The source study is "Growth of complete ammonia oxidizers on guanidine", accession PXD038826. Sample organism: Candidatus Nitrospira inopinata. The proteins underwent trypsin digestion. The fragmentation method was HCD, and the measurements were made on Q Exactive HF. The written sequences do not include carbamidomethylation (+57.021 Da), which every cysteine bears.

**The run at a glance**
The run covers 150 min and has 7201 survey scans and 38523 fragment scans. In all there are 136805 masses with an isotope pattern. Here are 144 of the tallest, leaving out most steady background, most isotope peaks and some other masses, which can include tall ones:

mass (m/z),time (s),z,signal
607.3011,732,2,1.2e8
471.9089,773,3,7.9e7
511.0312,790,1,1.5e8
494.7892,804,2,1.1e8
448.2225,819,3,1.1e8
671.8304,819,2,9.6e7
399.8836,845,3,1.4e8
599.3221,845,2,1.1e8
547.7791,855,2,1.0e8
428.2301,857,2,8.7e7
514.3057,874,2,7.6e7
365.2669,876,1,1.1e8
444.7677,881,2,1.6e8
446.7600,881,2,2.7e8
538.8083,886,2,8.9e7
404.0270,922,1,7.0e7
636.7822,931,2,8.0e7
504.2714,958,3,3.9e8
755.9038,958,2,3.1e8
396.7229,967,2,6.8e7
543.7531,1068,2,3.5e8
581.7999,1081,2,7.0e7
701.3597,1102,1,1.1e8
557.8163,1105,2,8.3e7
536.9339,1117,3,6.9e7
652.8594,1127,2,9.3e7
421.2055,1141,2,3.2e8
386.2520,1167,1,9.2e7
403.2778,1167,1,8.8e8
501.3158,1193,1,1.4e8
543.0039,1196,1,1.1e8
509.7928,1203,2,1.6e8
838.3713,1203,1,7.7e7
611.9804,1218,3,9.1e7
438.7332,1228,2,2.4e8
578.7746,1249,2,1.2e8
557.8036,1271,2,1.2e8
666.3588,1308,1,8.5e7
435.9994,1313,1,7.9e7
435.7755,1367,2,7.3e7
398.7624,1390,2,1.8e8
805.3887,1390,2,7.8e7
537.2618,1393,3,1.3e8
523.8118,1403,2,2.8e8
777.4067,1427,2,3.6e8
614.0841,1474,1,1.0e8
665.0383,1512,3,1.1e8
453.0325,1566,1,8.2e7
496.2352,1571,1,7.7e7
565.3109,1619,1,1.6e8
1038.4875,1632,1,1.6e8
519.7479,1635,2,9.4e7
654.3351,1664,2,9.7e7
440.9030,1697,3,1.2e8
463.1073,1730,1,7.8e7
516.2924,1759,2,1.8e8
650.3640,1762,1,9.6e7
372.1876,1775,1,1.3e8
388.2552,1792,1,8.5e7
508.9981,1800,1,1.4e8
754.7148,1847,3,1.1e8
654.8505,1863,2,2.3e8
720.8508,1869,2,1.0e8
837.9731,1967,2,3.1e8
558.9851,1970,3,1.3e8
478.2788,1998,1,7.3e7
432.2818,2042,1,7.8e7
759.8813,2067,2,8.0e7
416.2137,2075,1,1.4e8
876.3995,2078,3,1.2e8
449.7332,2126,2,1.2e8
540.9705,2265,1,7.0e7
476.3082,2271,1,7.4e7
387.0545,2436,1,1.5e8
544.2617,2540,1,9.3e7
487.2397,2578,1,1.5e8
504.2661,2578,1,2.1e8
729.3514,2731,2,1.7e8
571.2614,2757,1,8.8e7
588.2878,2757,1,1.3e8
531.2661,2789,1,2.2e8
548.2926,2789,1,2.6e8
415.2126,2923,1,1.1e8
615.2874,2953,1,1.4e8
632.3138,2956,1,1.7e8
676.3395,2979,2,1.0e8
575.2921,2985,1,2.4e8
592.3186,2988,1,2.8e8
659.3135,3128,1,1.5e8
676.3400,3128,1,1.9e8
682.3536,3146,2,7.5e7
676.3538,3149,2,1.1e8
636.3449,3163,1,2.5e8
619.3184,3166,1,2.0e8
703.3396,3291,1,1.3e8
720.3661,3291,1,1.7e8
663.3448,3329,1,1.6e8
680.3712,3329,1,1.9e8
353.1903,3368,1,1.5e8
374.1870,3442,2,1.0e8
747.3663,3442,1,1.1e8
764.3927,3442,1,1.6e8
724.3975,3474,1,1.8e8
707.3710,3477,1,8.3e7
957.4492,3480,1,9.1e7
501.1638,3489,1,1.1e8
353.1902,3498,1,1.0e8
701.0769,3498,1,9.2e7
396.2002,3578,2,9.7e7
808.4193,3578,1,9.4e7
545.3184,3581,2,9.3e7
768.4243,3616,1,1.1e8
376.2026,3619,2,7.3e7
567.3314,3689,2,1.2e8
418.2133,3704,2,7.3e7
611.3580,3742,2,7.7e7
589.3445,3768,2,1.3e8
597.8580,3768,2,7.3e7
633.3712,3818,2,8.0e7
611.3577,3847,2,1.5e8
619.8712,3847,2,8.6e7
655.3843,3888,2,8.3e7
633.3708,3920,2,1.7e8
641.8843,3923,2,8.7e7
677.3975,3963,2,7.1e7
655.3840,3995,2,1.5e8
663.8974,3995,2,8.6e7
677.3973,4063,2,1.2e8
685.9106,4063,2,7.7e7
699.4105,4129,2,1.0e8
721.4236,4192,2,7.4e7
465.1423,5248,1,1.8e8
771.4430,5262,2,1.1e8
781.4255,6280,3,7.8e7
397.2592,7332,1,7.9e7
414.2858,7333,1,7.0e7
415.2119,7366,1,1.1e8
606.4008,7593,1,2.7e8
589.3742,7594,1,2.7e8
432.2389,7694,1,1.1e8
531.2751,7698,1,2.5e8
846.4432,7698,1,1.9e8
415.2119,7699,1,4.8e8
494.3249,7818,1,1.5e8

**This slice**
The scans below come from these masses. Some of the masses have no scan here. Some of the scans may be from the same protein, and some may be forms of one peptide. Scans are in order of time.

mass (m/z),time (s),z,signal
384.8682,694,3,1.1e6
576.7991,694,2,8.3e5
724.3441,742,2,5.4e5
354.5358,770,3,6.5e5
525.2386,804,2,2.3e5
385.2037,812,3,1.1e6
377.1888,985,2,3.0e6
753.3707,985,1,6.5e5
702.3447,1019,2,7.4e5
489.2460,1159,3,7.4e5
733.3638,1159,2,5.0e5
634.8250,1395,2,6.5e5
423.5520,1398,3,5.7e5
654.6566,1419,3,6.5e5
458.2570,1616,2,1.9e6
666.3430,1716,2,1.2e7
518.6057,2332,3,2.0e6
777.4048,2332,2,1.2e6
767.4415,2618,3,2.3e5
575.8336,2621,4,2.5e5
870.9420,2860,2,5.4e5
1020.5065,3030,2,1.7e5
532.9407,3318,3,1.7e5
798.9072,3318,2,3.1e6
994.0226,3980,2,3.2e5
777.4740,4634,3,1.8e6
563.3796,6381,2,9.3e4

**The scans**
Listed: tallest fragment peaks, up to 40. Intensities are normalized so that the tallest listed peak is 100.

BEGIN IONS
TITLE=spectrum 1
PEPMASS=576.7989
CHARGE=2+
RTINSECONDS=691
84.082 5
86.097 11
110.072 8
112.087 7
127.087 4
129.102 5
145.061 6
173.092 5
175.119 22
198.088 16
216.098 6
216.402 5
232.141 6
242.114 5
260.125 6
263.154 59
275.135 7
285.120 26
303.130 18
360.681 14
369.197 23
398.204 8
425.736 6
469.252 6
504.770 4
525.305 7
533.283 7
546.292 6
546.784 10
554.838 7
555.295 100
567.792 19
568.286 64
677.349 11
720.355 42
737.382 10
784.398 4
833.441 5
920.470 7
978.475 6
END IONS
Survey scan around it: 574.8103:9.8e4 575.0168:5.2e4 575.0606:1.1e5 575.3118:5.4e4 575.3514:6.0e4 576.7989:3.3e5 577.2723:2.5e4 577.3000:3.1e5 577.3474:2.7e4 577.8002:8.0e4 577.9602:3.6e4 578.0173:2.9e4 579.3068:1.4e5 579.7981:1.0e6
Likeliest peptide: [Carbamyl]-TASLPDRHGR
Confidence: 0.90
Protein: Tryptophan synthase beta chain (trpB, A0A0S4KUQ1, Candidatus Nitrospira)
Matched peaks: 86.097 -> L/I immonium, 110.072 -> H immonium, 112.087 -> R-NH3 immonium, 145.061 -> b_1, 175.119 -> y_1, 198.088 -> b_2-H2O, 216.098 -> b_2, 232.141 -> y_2, 275.135 -> a_3, 285.120 -> b_3-H2O, 303.130 -> b_3, 360.681 -> y_6-NH3++, 369.197 -> y_3, 398.204 -> b_4-H2O, 425.736 -> y_7++, 469.252 -> y_8++, 504.770 -> y_9++, 525.305 -> y_4, 567.792 -> precursor-H2O++, 568.286 -> precursor-NH3++, 720.355 -> y_6-NH3, 737.382 -> y_6, 784.398 -> b_7, 833.441 -> y_7-NH3, 920.470 -> y_8-NH3, 978.475 -> b_9

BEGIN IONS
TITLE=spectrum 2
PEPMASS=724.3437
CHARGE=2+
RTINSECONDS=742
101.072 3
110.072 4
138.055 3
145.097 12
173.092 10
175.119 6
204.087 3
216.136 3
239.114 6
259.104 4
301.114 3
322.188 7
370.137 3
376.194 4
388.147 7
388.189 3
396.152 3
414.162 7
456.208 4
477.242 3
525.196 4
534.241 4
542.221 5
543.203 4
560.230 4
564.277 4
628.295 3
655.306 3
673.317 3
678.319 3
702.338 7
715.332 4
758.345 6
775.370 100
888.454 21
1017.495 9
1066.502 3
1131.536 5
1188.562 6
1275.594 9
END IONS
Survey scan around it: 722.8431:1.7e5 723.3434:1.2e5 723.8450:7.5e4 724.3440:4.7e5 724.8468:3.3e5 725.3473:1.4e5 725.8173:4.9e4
Likeliest peptide: TASGNELPNSTSNR
Confidence: 0.99
Protein: Putative TonB-dependent receptor plug (NITINOP_1868, A0A0S4KUI0, Candidatus Nitrospira)
Matched peaks: 145.097 -> a_2, 173.092 -> b_2, 175.119 -> y_1, 259.104 -> internal-SGN, 301.114 -> internal-GNE, 376.194 -> y_3, 388.147 -> internal-SGNE, 388.189 -> y_7++, 414.162 -> b_5-NH3, 477.242 -> y_4, 542.221 -> b_6-H2O, 543.203 -> b_6-NH3, 560.230 -> b_6, 564.277 -> y_5, 655.306 -> b_7-H2O, 673.317 -> b_7, 678.319 -> y_6, 715.332 -> precursor-H2O++, 758.345 -> y_7-NH3, 775.370 -> y_7, 888.454 -> y_8, 1017.495 -> y_9, 1131.536 -> y_10, 1188.562 -> y_11, 1275.594 -> y_12

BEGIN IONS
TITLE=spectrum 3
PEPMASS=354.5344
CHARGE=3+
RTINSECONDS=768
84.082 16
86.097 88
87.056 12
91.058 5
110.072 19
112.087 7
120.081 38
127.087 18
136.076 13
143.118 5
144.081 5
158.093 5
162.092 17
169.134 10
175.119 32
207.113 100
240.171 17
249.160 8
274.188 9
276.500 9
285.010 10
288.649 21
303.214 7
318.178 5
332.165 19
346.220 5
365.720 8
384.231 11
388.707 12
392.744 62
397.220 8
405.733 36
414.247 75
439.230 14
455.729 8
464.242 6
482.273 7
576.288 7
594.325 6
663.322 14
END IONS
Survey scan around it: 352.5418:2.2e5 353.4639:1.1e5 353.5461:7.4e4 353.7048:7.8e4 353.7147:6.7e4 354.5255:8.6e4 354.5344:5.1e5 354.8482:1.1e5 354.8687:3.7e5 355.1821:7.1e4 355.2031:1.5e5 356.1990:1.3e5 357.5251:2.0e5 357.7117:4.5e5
Likeliest peptide: SFPVREK[Carbamyl]R
Confidence: 0.80
Alternative assignments: [Carbamyl]-SFPVREKR, probability 0.05
The peaks do not settle the modification site.
Protein: NADH-quinone oxidoreductase subunit I (nuoI, A0A0S4KVH9, Candidatus Nitrospira)
Matched peaks for the leading candidate: 112.087 -> R-NH3 immonium, 120.081 -> F immonium, 158.093 -> y_1-NH3, 175.119 -> y_1, 207.113 -> a_2, 276.500 -> y_6+++, 332.165 -> b_3, 346.220 -> y_2, 365.720 -> y_5++, 405.733 -> y_6-NH3++, 414.247 -> y_6++, 482.273 -> internal-PVRE

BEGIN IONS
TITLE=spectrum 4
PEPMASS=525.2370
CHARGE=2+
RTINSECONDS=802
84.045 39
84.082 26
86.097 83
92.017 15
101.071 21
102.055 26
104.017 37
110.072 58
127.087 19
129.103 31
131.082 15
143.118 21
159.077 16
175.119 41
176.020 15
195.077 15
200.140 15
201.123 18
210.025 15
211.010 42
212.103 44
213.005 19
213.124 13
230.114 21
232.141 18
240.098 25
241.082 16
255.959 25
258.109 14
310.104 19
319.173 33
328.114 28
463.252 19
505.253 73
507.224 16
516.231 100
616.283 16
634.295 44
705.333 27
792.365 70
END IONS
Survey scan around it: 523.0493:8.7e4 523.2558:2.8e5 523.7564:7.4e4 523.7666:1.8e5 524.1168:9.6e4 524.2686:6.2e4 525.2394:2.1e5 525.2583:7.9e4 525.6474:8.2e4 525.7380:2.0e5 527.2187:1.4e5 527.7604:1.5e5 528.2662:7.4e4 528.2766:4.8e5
Likeliest peptide: QESAEWSGR
Confidence: 0.99
Protein: Uncharacterized protein (NITINOP_3170, A0A0S4KYA7, Candidatus Nitrospira)
Matched peaks: 84.045 -> E-H2O immonium, 101.071 -> a_1, 102.055 -> E immonium, 131.082 -> internal-SA-CO, 159.077 -> internal-SA, 175.119 -> y_1, 230.114 -> a_2, 232.141 -> y_2, 240.098 -> b_2-H2O, 241.082 -> b_2-NH3, 258.109 -> b_2, 319.173 -> y_3, 328.114 -> b_3-NH3, 505.253 -> y_4, 516.231 -> precursor-H2O++, 616.283 -> y_5-H2O, 634.295 -> y_5, 705.333 -> y_6, 792.365 -> y_7

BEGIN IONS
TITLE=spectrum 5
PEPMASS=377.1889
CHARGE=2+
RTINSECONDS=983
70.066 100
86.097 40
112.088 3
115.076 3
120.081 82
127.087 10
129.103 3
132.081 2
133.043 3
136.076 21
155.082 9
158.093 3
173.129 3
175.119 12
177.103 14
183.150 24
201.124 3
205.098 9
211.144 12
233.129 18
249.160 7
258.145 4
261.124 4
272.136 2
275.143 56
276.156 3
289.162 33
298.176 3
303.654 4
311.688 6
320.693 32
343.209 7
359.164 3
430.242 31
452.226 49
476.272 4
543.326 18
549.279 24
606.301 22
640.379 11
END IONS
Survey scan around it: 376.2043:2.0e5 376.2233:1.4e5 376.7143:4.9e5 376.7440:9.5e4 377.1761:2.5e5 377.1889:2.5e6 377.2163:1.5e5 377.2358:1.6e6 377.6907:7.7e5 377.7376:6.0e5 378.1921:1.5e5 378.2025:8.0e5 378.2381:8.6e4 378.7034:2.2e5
Likeliest peptide: FGPYGGR
Confidence: 0.99
Protein: Tryptophan synthase beta chain (trpB, A0A0S4KUQ1, Candidatus Nitrospira)
Matched peaks: 70.066 -> P immonium, 112.088 -> R-NH3 immonium, 120.081 -> F immonium, 127.087 -> internal-GP-CO, 136.076 -> Y immonium, 155.082 -> internal-GP, 158.093 -> y_1-NH3, 175.119 -> y_1, 177.103 -> a_2, 205.098 -> b_2, 233.129 -> internal-PY-CO, 261.124 -> internal-PY, 272.136 -> y_3-NH3, 275.143 -> y_5++, 289.162 -> y_3, 303.654 -> y_6++, 452.226 -> y_4, 549.279 -> y_5, 606.301 -> y_6
Further peaks fit a co-eluting peptide: IPLSPAR, 2+, precursor 377.24. Ions: 211.144 -> b_2, 343.209 -> y_3, 430.242 -> y_4, 543.326 -> y_5, 640.379 -> y_6

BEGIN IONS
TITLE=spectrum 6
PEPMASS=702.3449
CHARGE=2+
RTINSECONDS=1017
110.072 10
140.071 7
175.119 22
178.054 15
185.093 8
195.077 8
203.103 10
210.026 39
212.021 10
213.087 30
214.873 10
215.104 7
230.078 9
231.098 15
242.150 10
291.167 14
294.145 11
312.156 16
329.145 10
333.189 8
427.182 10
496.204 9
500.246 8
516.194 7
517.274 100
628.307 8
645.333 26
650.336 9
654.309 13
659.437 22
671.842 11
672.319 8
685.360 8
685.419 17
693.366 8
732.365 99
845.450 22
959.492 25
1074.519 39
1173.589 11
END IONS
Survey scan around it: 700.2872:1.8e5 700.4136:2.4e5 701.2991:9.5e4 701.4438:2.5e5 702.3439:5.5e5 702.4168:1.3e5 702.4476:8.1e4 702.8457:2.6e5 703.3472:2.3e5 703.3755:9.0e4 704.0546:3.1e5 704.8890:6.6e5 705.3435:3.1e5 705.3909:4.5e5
Likeliest peptide: ETVDNLSQPSGTR
Confidence: 0.99
Protein: Putative TonB-dependent receptor plug (NITINOP_1868, A0A0S4KUI0, Candidatus Nitrospira)
Matched peaks: 175.119 -> y_1, 185.093 -> internal-PS, 203.103 -> a_2, 213.087 -> b_2-H2O, 215.104 -> internal-VD, 230.078 -> internal-DN, 231.098 -> b_2, 312.156 -> b_3-H2O, 329.145 -> internal-VDN, 333.189 -> y_3, 427.182 -> b_4-H2O, 500.246 -> y_5-NH3, 517.274 -> y_5, 628.307 -> y_6-NH3, 645.333 -> y_6, 654.309 -> b_6-H2O, 672.319 -> b_6, 732.365 -> y_7, 845.450 -> y_8, 959.492 -> y_9, 1074.519 -> y_10, 1173.589 -> y_11

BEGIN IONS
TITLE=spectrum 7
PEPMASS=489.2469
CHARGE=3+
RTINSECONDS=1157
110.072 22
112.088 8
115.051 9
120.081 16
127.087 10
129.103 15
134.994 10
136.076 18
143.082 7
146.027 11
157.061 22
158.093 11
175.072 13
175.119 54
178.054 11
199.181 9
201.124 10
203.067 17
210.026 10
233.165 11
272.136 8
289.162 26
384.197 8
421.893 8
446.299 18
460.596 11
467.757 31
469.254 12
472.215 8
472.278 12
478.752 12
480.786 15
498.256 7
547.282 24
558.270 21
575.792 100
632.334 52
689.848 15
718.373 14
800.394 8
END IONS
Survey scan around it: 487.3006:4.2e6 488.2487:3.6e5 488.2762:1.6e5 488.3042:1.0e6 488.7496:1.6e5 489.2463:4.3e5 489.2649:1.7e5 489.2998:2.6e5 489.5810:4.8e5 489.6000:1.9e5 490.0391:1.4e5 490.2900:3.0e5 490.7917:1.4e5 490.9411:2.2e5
Likeliest peptide: SDLGHRLEYGYR
Confidence: 0.99
Protein: Putative TonB-dependent receptor plug (NITINOP_1868, A0A0S4KUI0, Candidatus Nitrospira)
Matched peaks: 110.072 -> H immonium, 112.088 -> R-NH3 immonium, 136.076 -> Y immonium, 158.093 -> y_1-NH3, 175.072 -> a_2, 175.119 -> y_1, 203.067 -> b_2, 384.197 -> y_9+++, 421.893 -> y_10+++, 478.752 -> y_7++, 547.282 -> y_8++, 558.270 -> y_4, 575.792 -> y_9++, 632.334 -> y_10++, 689.848 -> y_11++, 800.394 -> y_6

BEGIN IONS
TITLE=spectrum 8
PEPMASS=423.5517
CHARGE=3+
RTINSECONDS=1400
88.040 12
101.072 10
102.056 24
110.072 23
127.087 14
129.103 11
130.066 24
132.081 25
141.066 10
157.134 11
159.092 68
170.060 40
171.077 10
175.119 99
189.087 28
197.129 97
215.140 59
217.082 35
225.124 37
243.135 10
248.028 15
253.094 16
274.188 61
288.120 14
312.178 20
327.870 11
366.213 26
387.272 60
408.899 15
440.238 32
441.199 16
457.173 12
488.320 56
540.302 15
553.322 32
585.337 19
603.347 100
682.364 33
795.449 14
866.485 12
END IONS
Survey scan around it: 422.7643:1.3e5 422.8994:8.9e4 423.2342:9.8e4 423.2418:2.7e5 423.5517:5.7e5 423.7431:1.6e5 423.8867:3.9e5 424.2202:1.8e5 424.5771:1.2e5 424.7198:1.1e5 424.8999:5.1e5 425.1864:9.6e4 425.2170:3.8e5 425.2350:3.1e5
Likeliest peptide: WSEALEIQHR
Confidence: 0.99
Protein: Uncharacterized protein (NITINOP_3170, A0A0S4KYA7, Candidatus Nitrospira)
Matched peaks: 101.072 -> Q immonium, 102.056 -> E immonium, 110.072 -> H immonium, 159.092 -> W immonium, 175.119 -> y_1, 288.120 -> internal-SEA, 312.178 -> y_2, 440.238 -> y_3, 553.322 -> y_4, 682.364 -> y_5, 795.449 -> y_6, 866.485 -> y_7

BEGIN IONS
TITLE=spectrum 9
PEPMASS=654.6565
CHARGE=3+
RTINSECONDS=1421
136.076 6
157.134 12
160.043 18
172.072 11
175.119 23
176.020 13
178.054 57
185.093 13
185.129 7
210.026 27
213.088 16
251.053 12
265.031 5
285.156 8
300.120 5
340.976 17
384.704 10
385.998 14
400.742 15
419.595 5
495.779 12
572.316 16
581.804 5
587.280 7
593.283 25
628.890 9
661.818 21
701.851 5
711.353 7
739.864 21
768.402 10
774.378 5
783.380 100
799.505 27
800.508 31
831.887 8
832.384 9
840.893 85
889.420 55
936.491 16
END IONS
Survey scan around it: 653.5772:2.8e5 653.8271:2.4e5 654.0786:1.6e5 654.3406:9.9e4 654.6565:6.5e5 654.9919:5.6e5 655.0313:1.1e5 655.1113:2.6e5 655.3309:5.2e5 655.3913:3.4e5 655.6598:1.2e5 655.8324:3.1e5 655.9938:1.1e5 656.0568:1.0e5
Likeliest peptide: LAPDSGVCGDRYVPQTAR
Confidence: 0.99
Protein: Putative TonB-dependent receptor plug (NITINOP_1868, A0A0S4KUI0, Candidatus Nitrospira)
Matched peaks: 136.076 -> Y immonium, 157.134 -> a_2, 175.119 -> y_1, 185.093 -> internal-PD-CO, 185.129 -> b_2, 213.088 -> internal-PD, 300.120 -> internal-PDS, 495.779 -> y_8++, 572.316 -> y_5, 581.804 -> y_10++, 593.283 -> y_16+++, 661.818 -> y_11++, 711.353 -> y_12++, 739.864 -> y_13++, 774.378 -> y_14-H2O++, 783.380 -> y_14++, 831.887 -> y_15-H2O++, 832.384 -> y_15-NH3++, 840.893 -> y_15++, 889.420 -> y_16++

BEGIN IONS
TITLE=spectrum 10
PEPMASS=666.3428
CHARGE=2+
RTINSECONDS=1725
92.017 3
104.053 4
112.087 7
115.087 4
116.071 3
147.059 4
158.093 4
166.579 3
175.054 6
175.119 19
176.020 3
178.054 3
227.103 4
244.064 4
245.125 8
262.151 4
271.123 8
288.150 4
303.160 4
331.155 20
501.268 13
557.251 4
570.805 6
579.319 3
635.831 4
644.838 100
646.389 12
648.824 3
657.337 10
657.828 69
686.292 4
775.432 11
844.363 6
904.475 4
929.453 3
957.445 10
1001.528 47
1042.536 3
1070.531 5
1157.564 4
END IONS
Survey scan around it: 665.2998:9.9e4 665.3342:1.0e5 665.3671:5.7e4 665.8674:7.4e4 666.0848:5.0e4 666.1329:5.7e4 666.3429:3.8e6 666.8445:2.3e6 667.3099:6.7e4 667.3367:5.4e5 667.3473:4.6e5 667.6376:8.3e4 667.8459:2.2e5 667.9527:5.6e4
Likeliest peptide: [Carbamyl]-MRPEEGTLISR
Confidence: 0.85
Protein: Sulfopyruvate decarboxylase subunit beta (comE, A0A0S4KLI6, Candidatus Nitrospira)
Matched peaks: 104.053 -> M immonium, 112.087 -> R-NH3 immonium, 147.059 -> a_1, 158.093 -> y_1-NH3, 175.054 -> b_1, 175.119 -> y_1, 227.103 -> internal-PE, 245.125 -> y_2-NH3, 262.151 -> y_2, 303.160 -> a_2, 331.155 -> b_2, 501.268 -> y_9++, 557.251 -> b_4, 570.805 -> y_10-NH3++, 579.319 -> y_10++, 646.389 -> y_6, 657.337 -> precursor-H2O++, 657.828 -> precursor-NH3++, 686.292 -> b_5, 775.432 -> y_7, 844.363 -> b_7, 904.475 -> y_8, 929.453 -> a_8, 957.445 -> b_8, 1001.528 -> y_9, 1042.536 -> a_9, 1070.531 -> b_9, 1157.564 -> b_10

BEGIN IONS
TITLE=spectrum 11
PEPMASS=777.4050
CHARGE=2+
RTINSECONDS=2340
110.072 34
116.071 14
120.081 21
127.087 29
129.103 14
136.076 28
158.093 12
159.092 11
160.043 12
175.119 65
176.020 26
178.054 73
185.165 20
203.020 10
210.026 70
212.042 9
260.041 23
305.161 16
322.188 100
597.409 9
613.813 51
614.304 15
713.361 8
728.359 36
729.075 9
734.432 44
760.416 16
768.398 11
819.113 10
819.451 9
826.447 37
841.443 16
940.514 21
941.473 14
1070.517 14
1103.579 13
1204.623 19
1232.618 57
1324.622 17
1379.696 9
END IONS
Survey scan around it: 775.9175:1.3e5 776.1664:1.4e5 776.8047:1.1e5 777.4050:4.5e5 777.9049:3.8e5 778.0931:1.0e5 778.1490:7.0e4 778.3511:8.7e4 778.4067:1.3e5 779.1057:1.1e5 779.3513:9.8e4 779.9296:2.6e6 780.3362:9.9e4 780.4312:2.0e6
Likeliest peptide: VLDREDLVYEFR
Confidence: 0.99
Protein: Sulfopyruvate decarboxylase subunit beta (comE, A0A0S4KLI6, Candidatus Nitrospira)
Matched peaks: 120.081 -> F immonium, 136.076 -> Y immonium, 158.093 -> y_1-NH3, 175.119 -> y_1, 185.165 -> a_2, 305.161 -> y_2-NH3, 322.188 -> y_2, 613.813 -> y_9++, 713.361 -> y_5, 728.359 -> b_6, 768.398 -> precursor-H2O++, 826.447 -> y_6, 841.443 -> b_7, 940.514 -> b_8, 941.473 -> y_7, 1070.517 -> y_8, 1103.579 -> b_9, 1204.623 -> a_10, 1232.618 -> b_10, 1324.622 -> y_10-NH3, 1379.696 -> b_11

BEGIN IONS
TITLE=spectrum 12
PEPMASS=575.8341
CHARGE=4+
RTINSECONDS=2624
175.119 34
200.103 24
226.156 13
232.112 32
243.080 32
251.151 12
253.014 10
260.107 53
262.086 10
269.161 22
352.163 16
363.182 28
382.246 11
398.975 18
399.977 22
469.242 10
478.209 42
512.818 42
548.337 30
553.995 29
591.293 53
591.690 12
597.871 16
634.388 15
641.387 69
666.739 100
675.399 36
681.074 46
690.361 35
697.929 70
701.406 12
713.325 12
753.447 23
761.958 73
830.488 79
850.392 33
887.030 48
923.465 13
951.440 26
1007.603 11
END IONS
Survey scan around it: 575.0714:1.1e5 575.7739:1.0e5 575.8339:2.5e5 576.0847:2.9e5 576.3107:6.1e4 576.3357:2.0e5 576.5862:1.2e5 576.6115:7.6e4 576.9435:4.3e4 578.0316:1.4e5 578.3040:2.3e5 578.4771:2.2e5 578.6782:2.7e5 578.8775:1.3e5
Likeliest peptide: VCPK[Carbamyl]LHQLSVAPLLGEAIRR
Confidence: 0.85
Protein: Ribose-phosphate pyrophosphokinase (prsA, A0A0S4KSE2, Candidatus Nitrospira)
Matched peaks: 175.119 -> y_1, 232.112 -> a_2, 251.151 -> internal-LH, 260.107 -> b_2, 269.161 -> internal-PK[Carbamyl], 382.246 -> internal-PK[Carbamyl]L, 512.818 -> y_9++, 548.337 -> y_10++, 553.995 -> y_15+++, 591.690 -> y_16+++, 597.871 -> y_11++, 641.387 -> y_12++, 681.074 -> y_18+++, 697.929 -> y_13++, 701.406 -> y_6, 753.447 -> y_14-NH3++, 761.958 -> y_14++, 830.488 -> y_15++, 887.030 -> y_16++, 1007.603 -> y_9-NH3

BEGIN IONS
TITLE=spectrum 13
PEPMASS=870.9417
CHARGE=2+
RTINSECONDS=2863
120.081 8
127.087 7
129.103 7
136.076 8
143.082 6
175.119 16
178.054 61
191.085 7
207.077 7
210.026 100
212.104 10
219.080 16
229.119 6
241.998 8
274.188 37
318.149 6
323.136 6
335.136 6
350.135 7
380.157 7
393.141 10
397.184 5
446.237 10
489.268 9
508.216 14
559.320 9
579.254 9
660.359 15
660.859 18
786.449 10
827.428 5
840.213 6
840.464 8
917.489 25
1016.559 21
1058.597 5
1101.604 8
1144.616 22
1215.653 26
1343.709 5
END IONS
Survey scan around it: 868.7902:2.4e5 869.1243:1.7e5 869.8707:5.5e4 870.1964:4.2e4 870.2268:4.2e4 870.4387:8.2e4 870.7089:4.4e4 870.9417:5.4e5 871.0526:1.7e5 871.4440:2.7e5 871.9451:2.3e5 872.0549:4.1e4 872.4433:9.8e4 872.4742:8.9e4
Likeliest peptide: EGPNQAQVMNIIGDVR
Confidence: 0.99
Protein: Ribose-phosphate pyrophosphokinase (prsA, A0A0S4KSE2, Candidatus Nitrospira)
Matched peaks: 175.119 -> y_1, 274.188 -> y_2, 380.157 -> b_4-H2O, 397.184 -> internal-GPNQ, 446.237 -> y_4, 508.216 -> b_5-H2O, 559.320 -> y_5, 579.254 -> b_6-H2O, 786.449 -> y_7, 917.489 -> y_8, 1016.559 -> y_9, 1144.616 -> y_10, 1215.653 -> y_11, 1343.709 -> y_12

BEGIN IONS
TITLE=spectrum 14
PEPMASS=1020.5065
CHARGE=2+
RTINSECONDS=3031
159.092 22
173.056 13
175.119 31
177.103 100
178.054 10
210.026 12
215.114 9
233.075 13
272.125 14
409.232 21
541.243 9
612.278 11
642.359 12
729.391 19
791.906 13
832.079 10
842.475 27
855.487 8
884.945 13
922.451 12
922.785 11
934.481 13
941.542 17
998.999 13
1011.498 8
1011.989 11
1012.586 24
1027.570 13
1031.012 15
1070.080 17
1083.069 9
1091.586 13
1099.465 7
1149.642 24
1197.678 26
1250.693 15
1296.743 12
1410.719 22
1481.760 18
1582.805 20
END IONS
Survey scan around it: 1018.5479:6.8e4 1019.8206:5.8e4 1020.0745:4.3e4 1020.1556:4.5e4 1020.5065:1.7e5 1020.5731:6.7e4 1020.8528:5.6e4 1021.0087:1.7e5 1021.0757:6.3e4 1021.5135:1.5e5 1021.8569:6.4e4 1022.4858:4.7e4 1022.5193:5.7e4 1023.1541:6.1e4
Likeliest peptide: [Carbamyl]-EVWTACTHAVLSGPALER
Confidence: 0.90
Protein: Ribose-phosphate pyrophosphokinase (prsA, A0A0S4KSE2, Candidatus Nitrospira)
Matched peaks: 159.092 -> W immonium, 173.056 -> b_1, 175.119 -> y_1, 272.125 -> b_2, 541.243 -> b_4-H2O, 612.278 -> b_5-H2O, 642.359 -> y_6, 729.391 -> y_7, 791.906 -> y_15++, 842.475 -> y_8, 884.945 -> y_16++, 934.481 -> y_17++, 941.542 -> y_9, 1011.498 -> precursor-H2O++, 1011.989 -> precursor-NH3++, 1012.586 -> y_10, 1099.465 -> b_9, 1149.642 -> y_11, 1250.693 -> y_12, 1410.719 -> y_13, 1481.760 -> y_14, 1582.805 -> y_15

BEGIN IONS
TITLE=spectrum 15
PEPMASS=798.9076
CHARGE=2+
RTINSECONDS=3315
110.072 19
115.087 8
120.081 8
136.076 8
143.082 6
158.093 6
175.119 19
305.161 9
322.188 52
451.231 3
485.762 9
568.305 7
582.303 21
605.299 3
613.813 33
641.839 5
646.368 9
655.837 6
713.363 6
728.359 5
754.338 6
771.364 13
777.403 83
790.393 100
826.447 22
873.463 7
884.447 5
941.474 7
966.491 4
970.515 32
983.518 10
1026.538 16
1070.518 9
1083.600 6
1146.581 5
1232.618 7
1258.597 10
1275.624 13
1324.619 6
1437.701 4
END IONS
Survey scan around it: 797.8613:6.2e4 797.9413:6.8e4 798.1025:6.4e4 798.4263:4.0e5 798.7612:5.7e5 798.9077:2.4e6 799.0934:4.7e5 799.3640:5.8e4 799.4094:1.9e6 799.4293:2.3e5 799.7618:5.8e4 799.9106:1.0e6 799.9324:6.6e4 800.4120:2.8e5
Against scan 11, the neutral mass is about 43.01 Da heavier. Recurring here: scan 11's y_1, y_2, y_5, y_6, y_7, y_8 and y_9++. Shifted by that mass: that scan's b_6 to 771.364, b_7 to 884.447, b_8 to 983.518, b_9 to 1146.581, b_10 to 1275.624.
Likeliest peptide: [Carbamyl]-VLDREDLVYEFR
Confidence: 0.85
Protein: Sulfopyruvate decarboxylase subunit beta (comE, A0A0S4KLI6, Candidatus Nitrospira)
Matched peaks: 115.087 -> a_1, 120.081 -> F immonium, 136.076 -> Y immonium, 143.082 -> b_1, 158.093 -> y_1-NH3, 175.119 -> y_1, 305.161 -> y_2-NH3, 322.188 -> y_2, 451.231 -> y_3, 605.299 -> y_9-NH3++, 613.813 -> y_9++, 713.363 -> y_5, 754.338 -> b_6-NH3, 771.364 -> b_6, 790.393 -> precursor-NH3++, 826.447 -> y_6, 884.447 -> b_7, 941.474 -> y_7, 966.491 -> b_8-NH3, 983.518 -> b_8, 1070.518 -> y_8, 1146.581 -> b_9, 1258.597 -> b_10-NH3, 1275.624 -> b_10, 1324.619 -> y_10-NH3, 1437.701 -> y_11-NH3

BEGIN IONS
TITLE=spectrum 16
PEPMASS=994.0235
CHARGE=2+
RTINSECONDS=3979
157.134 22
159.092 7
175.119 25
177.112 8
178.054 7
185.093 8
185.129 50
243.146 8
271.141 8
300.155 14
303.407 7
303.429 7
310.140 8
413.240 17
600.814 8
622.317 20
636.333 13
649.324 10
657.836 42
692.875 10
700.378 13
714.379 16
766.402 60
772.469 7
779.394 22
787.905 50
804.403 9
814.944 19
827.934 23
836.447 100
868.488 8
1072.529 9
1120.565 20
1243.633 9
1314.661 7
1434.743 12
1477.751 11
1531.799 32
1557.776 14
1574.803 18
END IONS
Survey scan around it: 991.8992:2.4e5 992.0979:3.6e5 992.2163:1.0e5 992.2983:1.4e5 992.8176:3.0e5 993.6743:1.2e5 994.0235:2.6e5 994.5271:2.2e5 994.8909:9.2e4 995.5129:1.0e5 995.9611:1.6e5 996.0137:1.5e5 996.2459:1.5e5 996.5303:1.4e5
Likeliest peptide: IALDPPDLTNRFMK[Carbamyl]AIE
Confidence: 0.35
Protein: Sulfopyruvate decarboxylase subunit beta (comE, A0A0S4KLI6, Candidatus Nitrospira), if the peptide is right
Matched peaks: 157.134 -> a_2, 185.129 -> b_2, 300.155 -> internal-ALD, 310.140 -> internal-DPP, 413.240 -> b_4, 779.394 -> y_13-NH3++, 787.905 -> y_13++, 1477.751 -> y_12, 1557.776 -> y_13-NH3, 1574.803 -> y_13

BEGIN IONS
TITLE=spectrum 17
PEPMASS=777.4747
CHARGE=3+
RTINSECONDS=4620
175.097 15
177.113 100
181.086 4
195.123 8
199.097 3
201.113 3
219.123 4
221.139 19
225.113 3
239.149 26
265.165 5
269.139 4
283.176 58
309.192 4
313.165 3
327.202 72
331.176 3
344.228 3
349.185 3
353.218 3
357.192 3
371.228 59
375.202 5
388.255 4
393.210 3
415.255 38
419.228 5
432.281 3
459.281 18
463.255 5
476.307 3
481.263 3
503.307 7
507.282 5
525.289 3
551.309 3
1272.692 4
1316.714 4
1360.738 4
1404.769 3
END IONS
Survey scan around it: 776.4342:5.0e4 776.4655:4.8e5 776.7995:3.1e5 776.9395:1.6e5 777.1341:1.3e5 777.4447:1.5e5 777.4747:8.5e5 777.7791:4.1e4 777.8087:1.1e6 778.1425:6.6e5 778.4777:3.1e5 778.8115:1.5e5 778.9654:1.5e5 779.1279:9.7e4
Likeliest peptide: no confident match

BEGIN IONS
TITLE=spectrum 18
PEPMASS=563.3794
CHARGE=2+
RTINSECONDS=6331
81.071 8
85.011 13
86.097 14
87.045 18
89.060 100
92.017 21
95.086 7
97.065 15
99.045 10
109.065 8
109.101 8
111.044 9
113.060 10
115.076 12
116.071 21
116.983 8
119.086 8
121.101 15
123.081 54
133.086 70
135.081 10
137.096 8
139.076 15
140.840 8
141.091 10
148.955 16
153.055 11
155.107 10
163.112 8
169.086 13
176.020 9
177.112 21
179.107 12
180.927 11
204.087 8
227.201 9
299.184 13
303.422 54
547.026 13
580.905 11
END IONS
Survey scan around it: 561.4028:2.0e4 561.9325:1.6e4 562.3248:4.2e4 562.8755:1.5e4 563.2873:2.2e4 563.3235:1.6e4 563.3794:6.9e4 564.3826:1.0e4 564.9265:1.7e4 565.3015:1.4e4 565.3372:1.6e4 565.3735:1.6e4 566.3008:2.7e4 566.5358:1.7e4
Likeliest peptide: no peptide assigned

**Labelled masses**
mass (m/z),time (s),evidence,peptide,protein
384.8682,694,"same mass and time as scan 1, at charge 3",[Carbamyl]-TASLPDRHGR,trpB
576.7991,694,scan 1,[Carbamyl]-TASLPDRHGR,trpB
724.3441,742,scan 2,TASGNELPNSTSNR,Putative TonB-dependent receptor plug (A0A0S4KUI0)
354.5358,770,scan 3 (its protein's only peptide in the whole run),SFPVREK[Carbamyl]R (site uncertain),nuoI (rests on one peptide)
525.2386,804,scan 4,QESAEWSGR,Uncharacterized protein (A0A0S4KYA7)
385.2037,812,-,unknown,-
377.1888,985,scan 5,FGPYGGR,trpB
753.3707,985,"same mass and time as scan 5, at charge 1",FGPYGGR,trpB
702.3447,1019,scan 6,ETVDNLSQPSGTR,Putative TonB-dependent receptor plug (A0A0S4KUI0)
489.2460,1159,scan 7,SDLGHRLEYGYR,Putative TonB-dependent receptor plug (A0A0S4KUI0)
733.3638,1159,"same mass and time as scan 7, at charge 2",SDLGHRLEYGYR,Putative TonB-dependent receptor plug (A0A0S4KUI0)
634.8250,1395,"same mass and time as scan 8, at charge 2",WSEALEIQHR,Uncharacterized protein (A0A0S4KYA7)
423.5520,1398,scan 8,WSEALEIQHR,Uncharacterized protein (A0A0S4KYA7)
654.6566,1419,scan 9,LAPDSGVCGDRYVPQTAR,Putative TonB-dependent receptor plug (A0A0S4KUI0)
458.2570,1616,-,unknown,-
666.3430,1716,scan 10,[Carbamyl]-MRPEEGTLISR,comE
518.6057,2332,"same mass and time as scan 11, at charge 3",VLDREDLVYEFR,comE
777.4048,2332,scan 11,VLDREDLVYEFR,comE
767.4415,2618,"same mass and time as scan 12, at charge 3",VCPK[Carbamyl]LHQLSVAPLLGEAIRR,prsA
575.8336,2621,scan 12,VCPK[Carbamyl]LHQLSVAPLLGEAIRR,prsA
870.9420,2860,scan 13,EGPNQAQVMNIIGDVR,prsA
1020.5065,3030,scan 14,[Carbamyl]-EVWTACTHAVLSGPALER,prsA
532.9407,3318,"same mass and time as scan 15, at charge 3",[Carbamyl]-VLDREDLVYEFR,comE
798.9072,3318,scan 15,[Carbamyl]-VLDREDLVYEFR,comE
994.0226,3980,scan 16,IALDPPDLTNRFMK[Carbamyl]AIE (only a guess),"comE, if the peptide is right"
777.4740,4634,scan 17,unknown,-
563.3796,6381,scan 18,unknown,-

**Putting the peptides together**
- Scans 1 and 5: 2 peptides of Tryptophan synthase beta chain (trpB, A0A0S4KUQ1, Candidatus Nitrospira). These scans cover residues 2-18 of its 398 residues.
- Scans 2, 6, 7 and 9: 4 peptides of Putative TonB-dependent receptor plug (NITINOP_1868, A0A0S4KUI0, Candidatus Nitrospira). These scans cover residues 240-253, 408-420, 524-541 and 662-673 of its 762 residues.
- Scans 4 and 8: 2 peptides of Uncharacterized protein (NITINOP_3170, A0A0S4KYA7, Candidatus Nitrospira). These scans cover residues 204-213 and 411-419 of its 467 residues.
- Scans 10, 11 and 15: 2 peptides of Sulfopyruvate decarboxylase subunit beta (comE, A0A0S4KLI6, Candidatus Nitrospira). These scans cover residues 1-11 and 140-151 of its 192 residues. Scan 16 may belong here too.
- Scans 12, 13 and 14: 3 peptides of Ribose-phosphate pyrophosphokinase (prsA, A0A0S4KSE2, Candidatus Nitrospira). These scans cover residues 196-211, 242-259 and 282-301 of its 313 residues.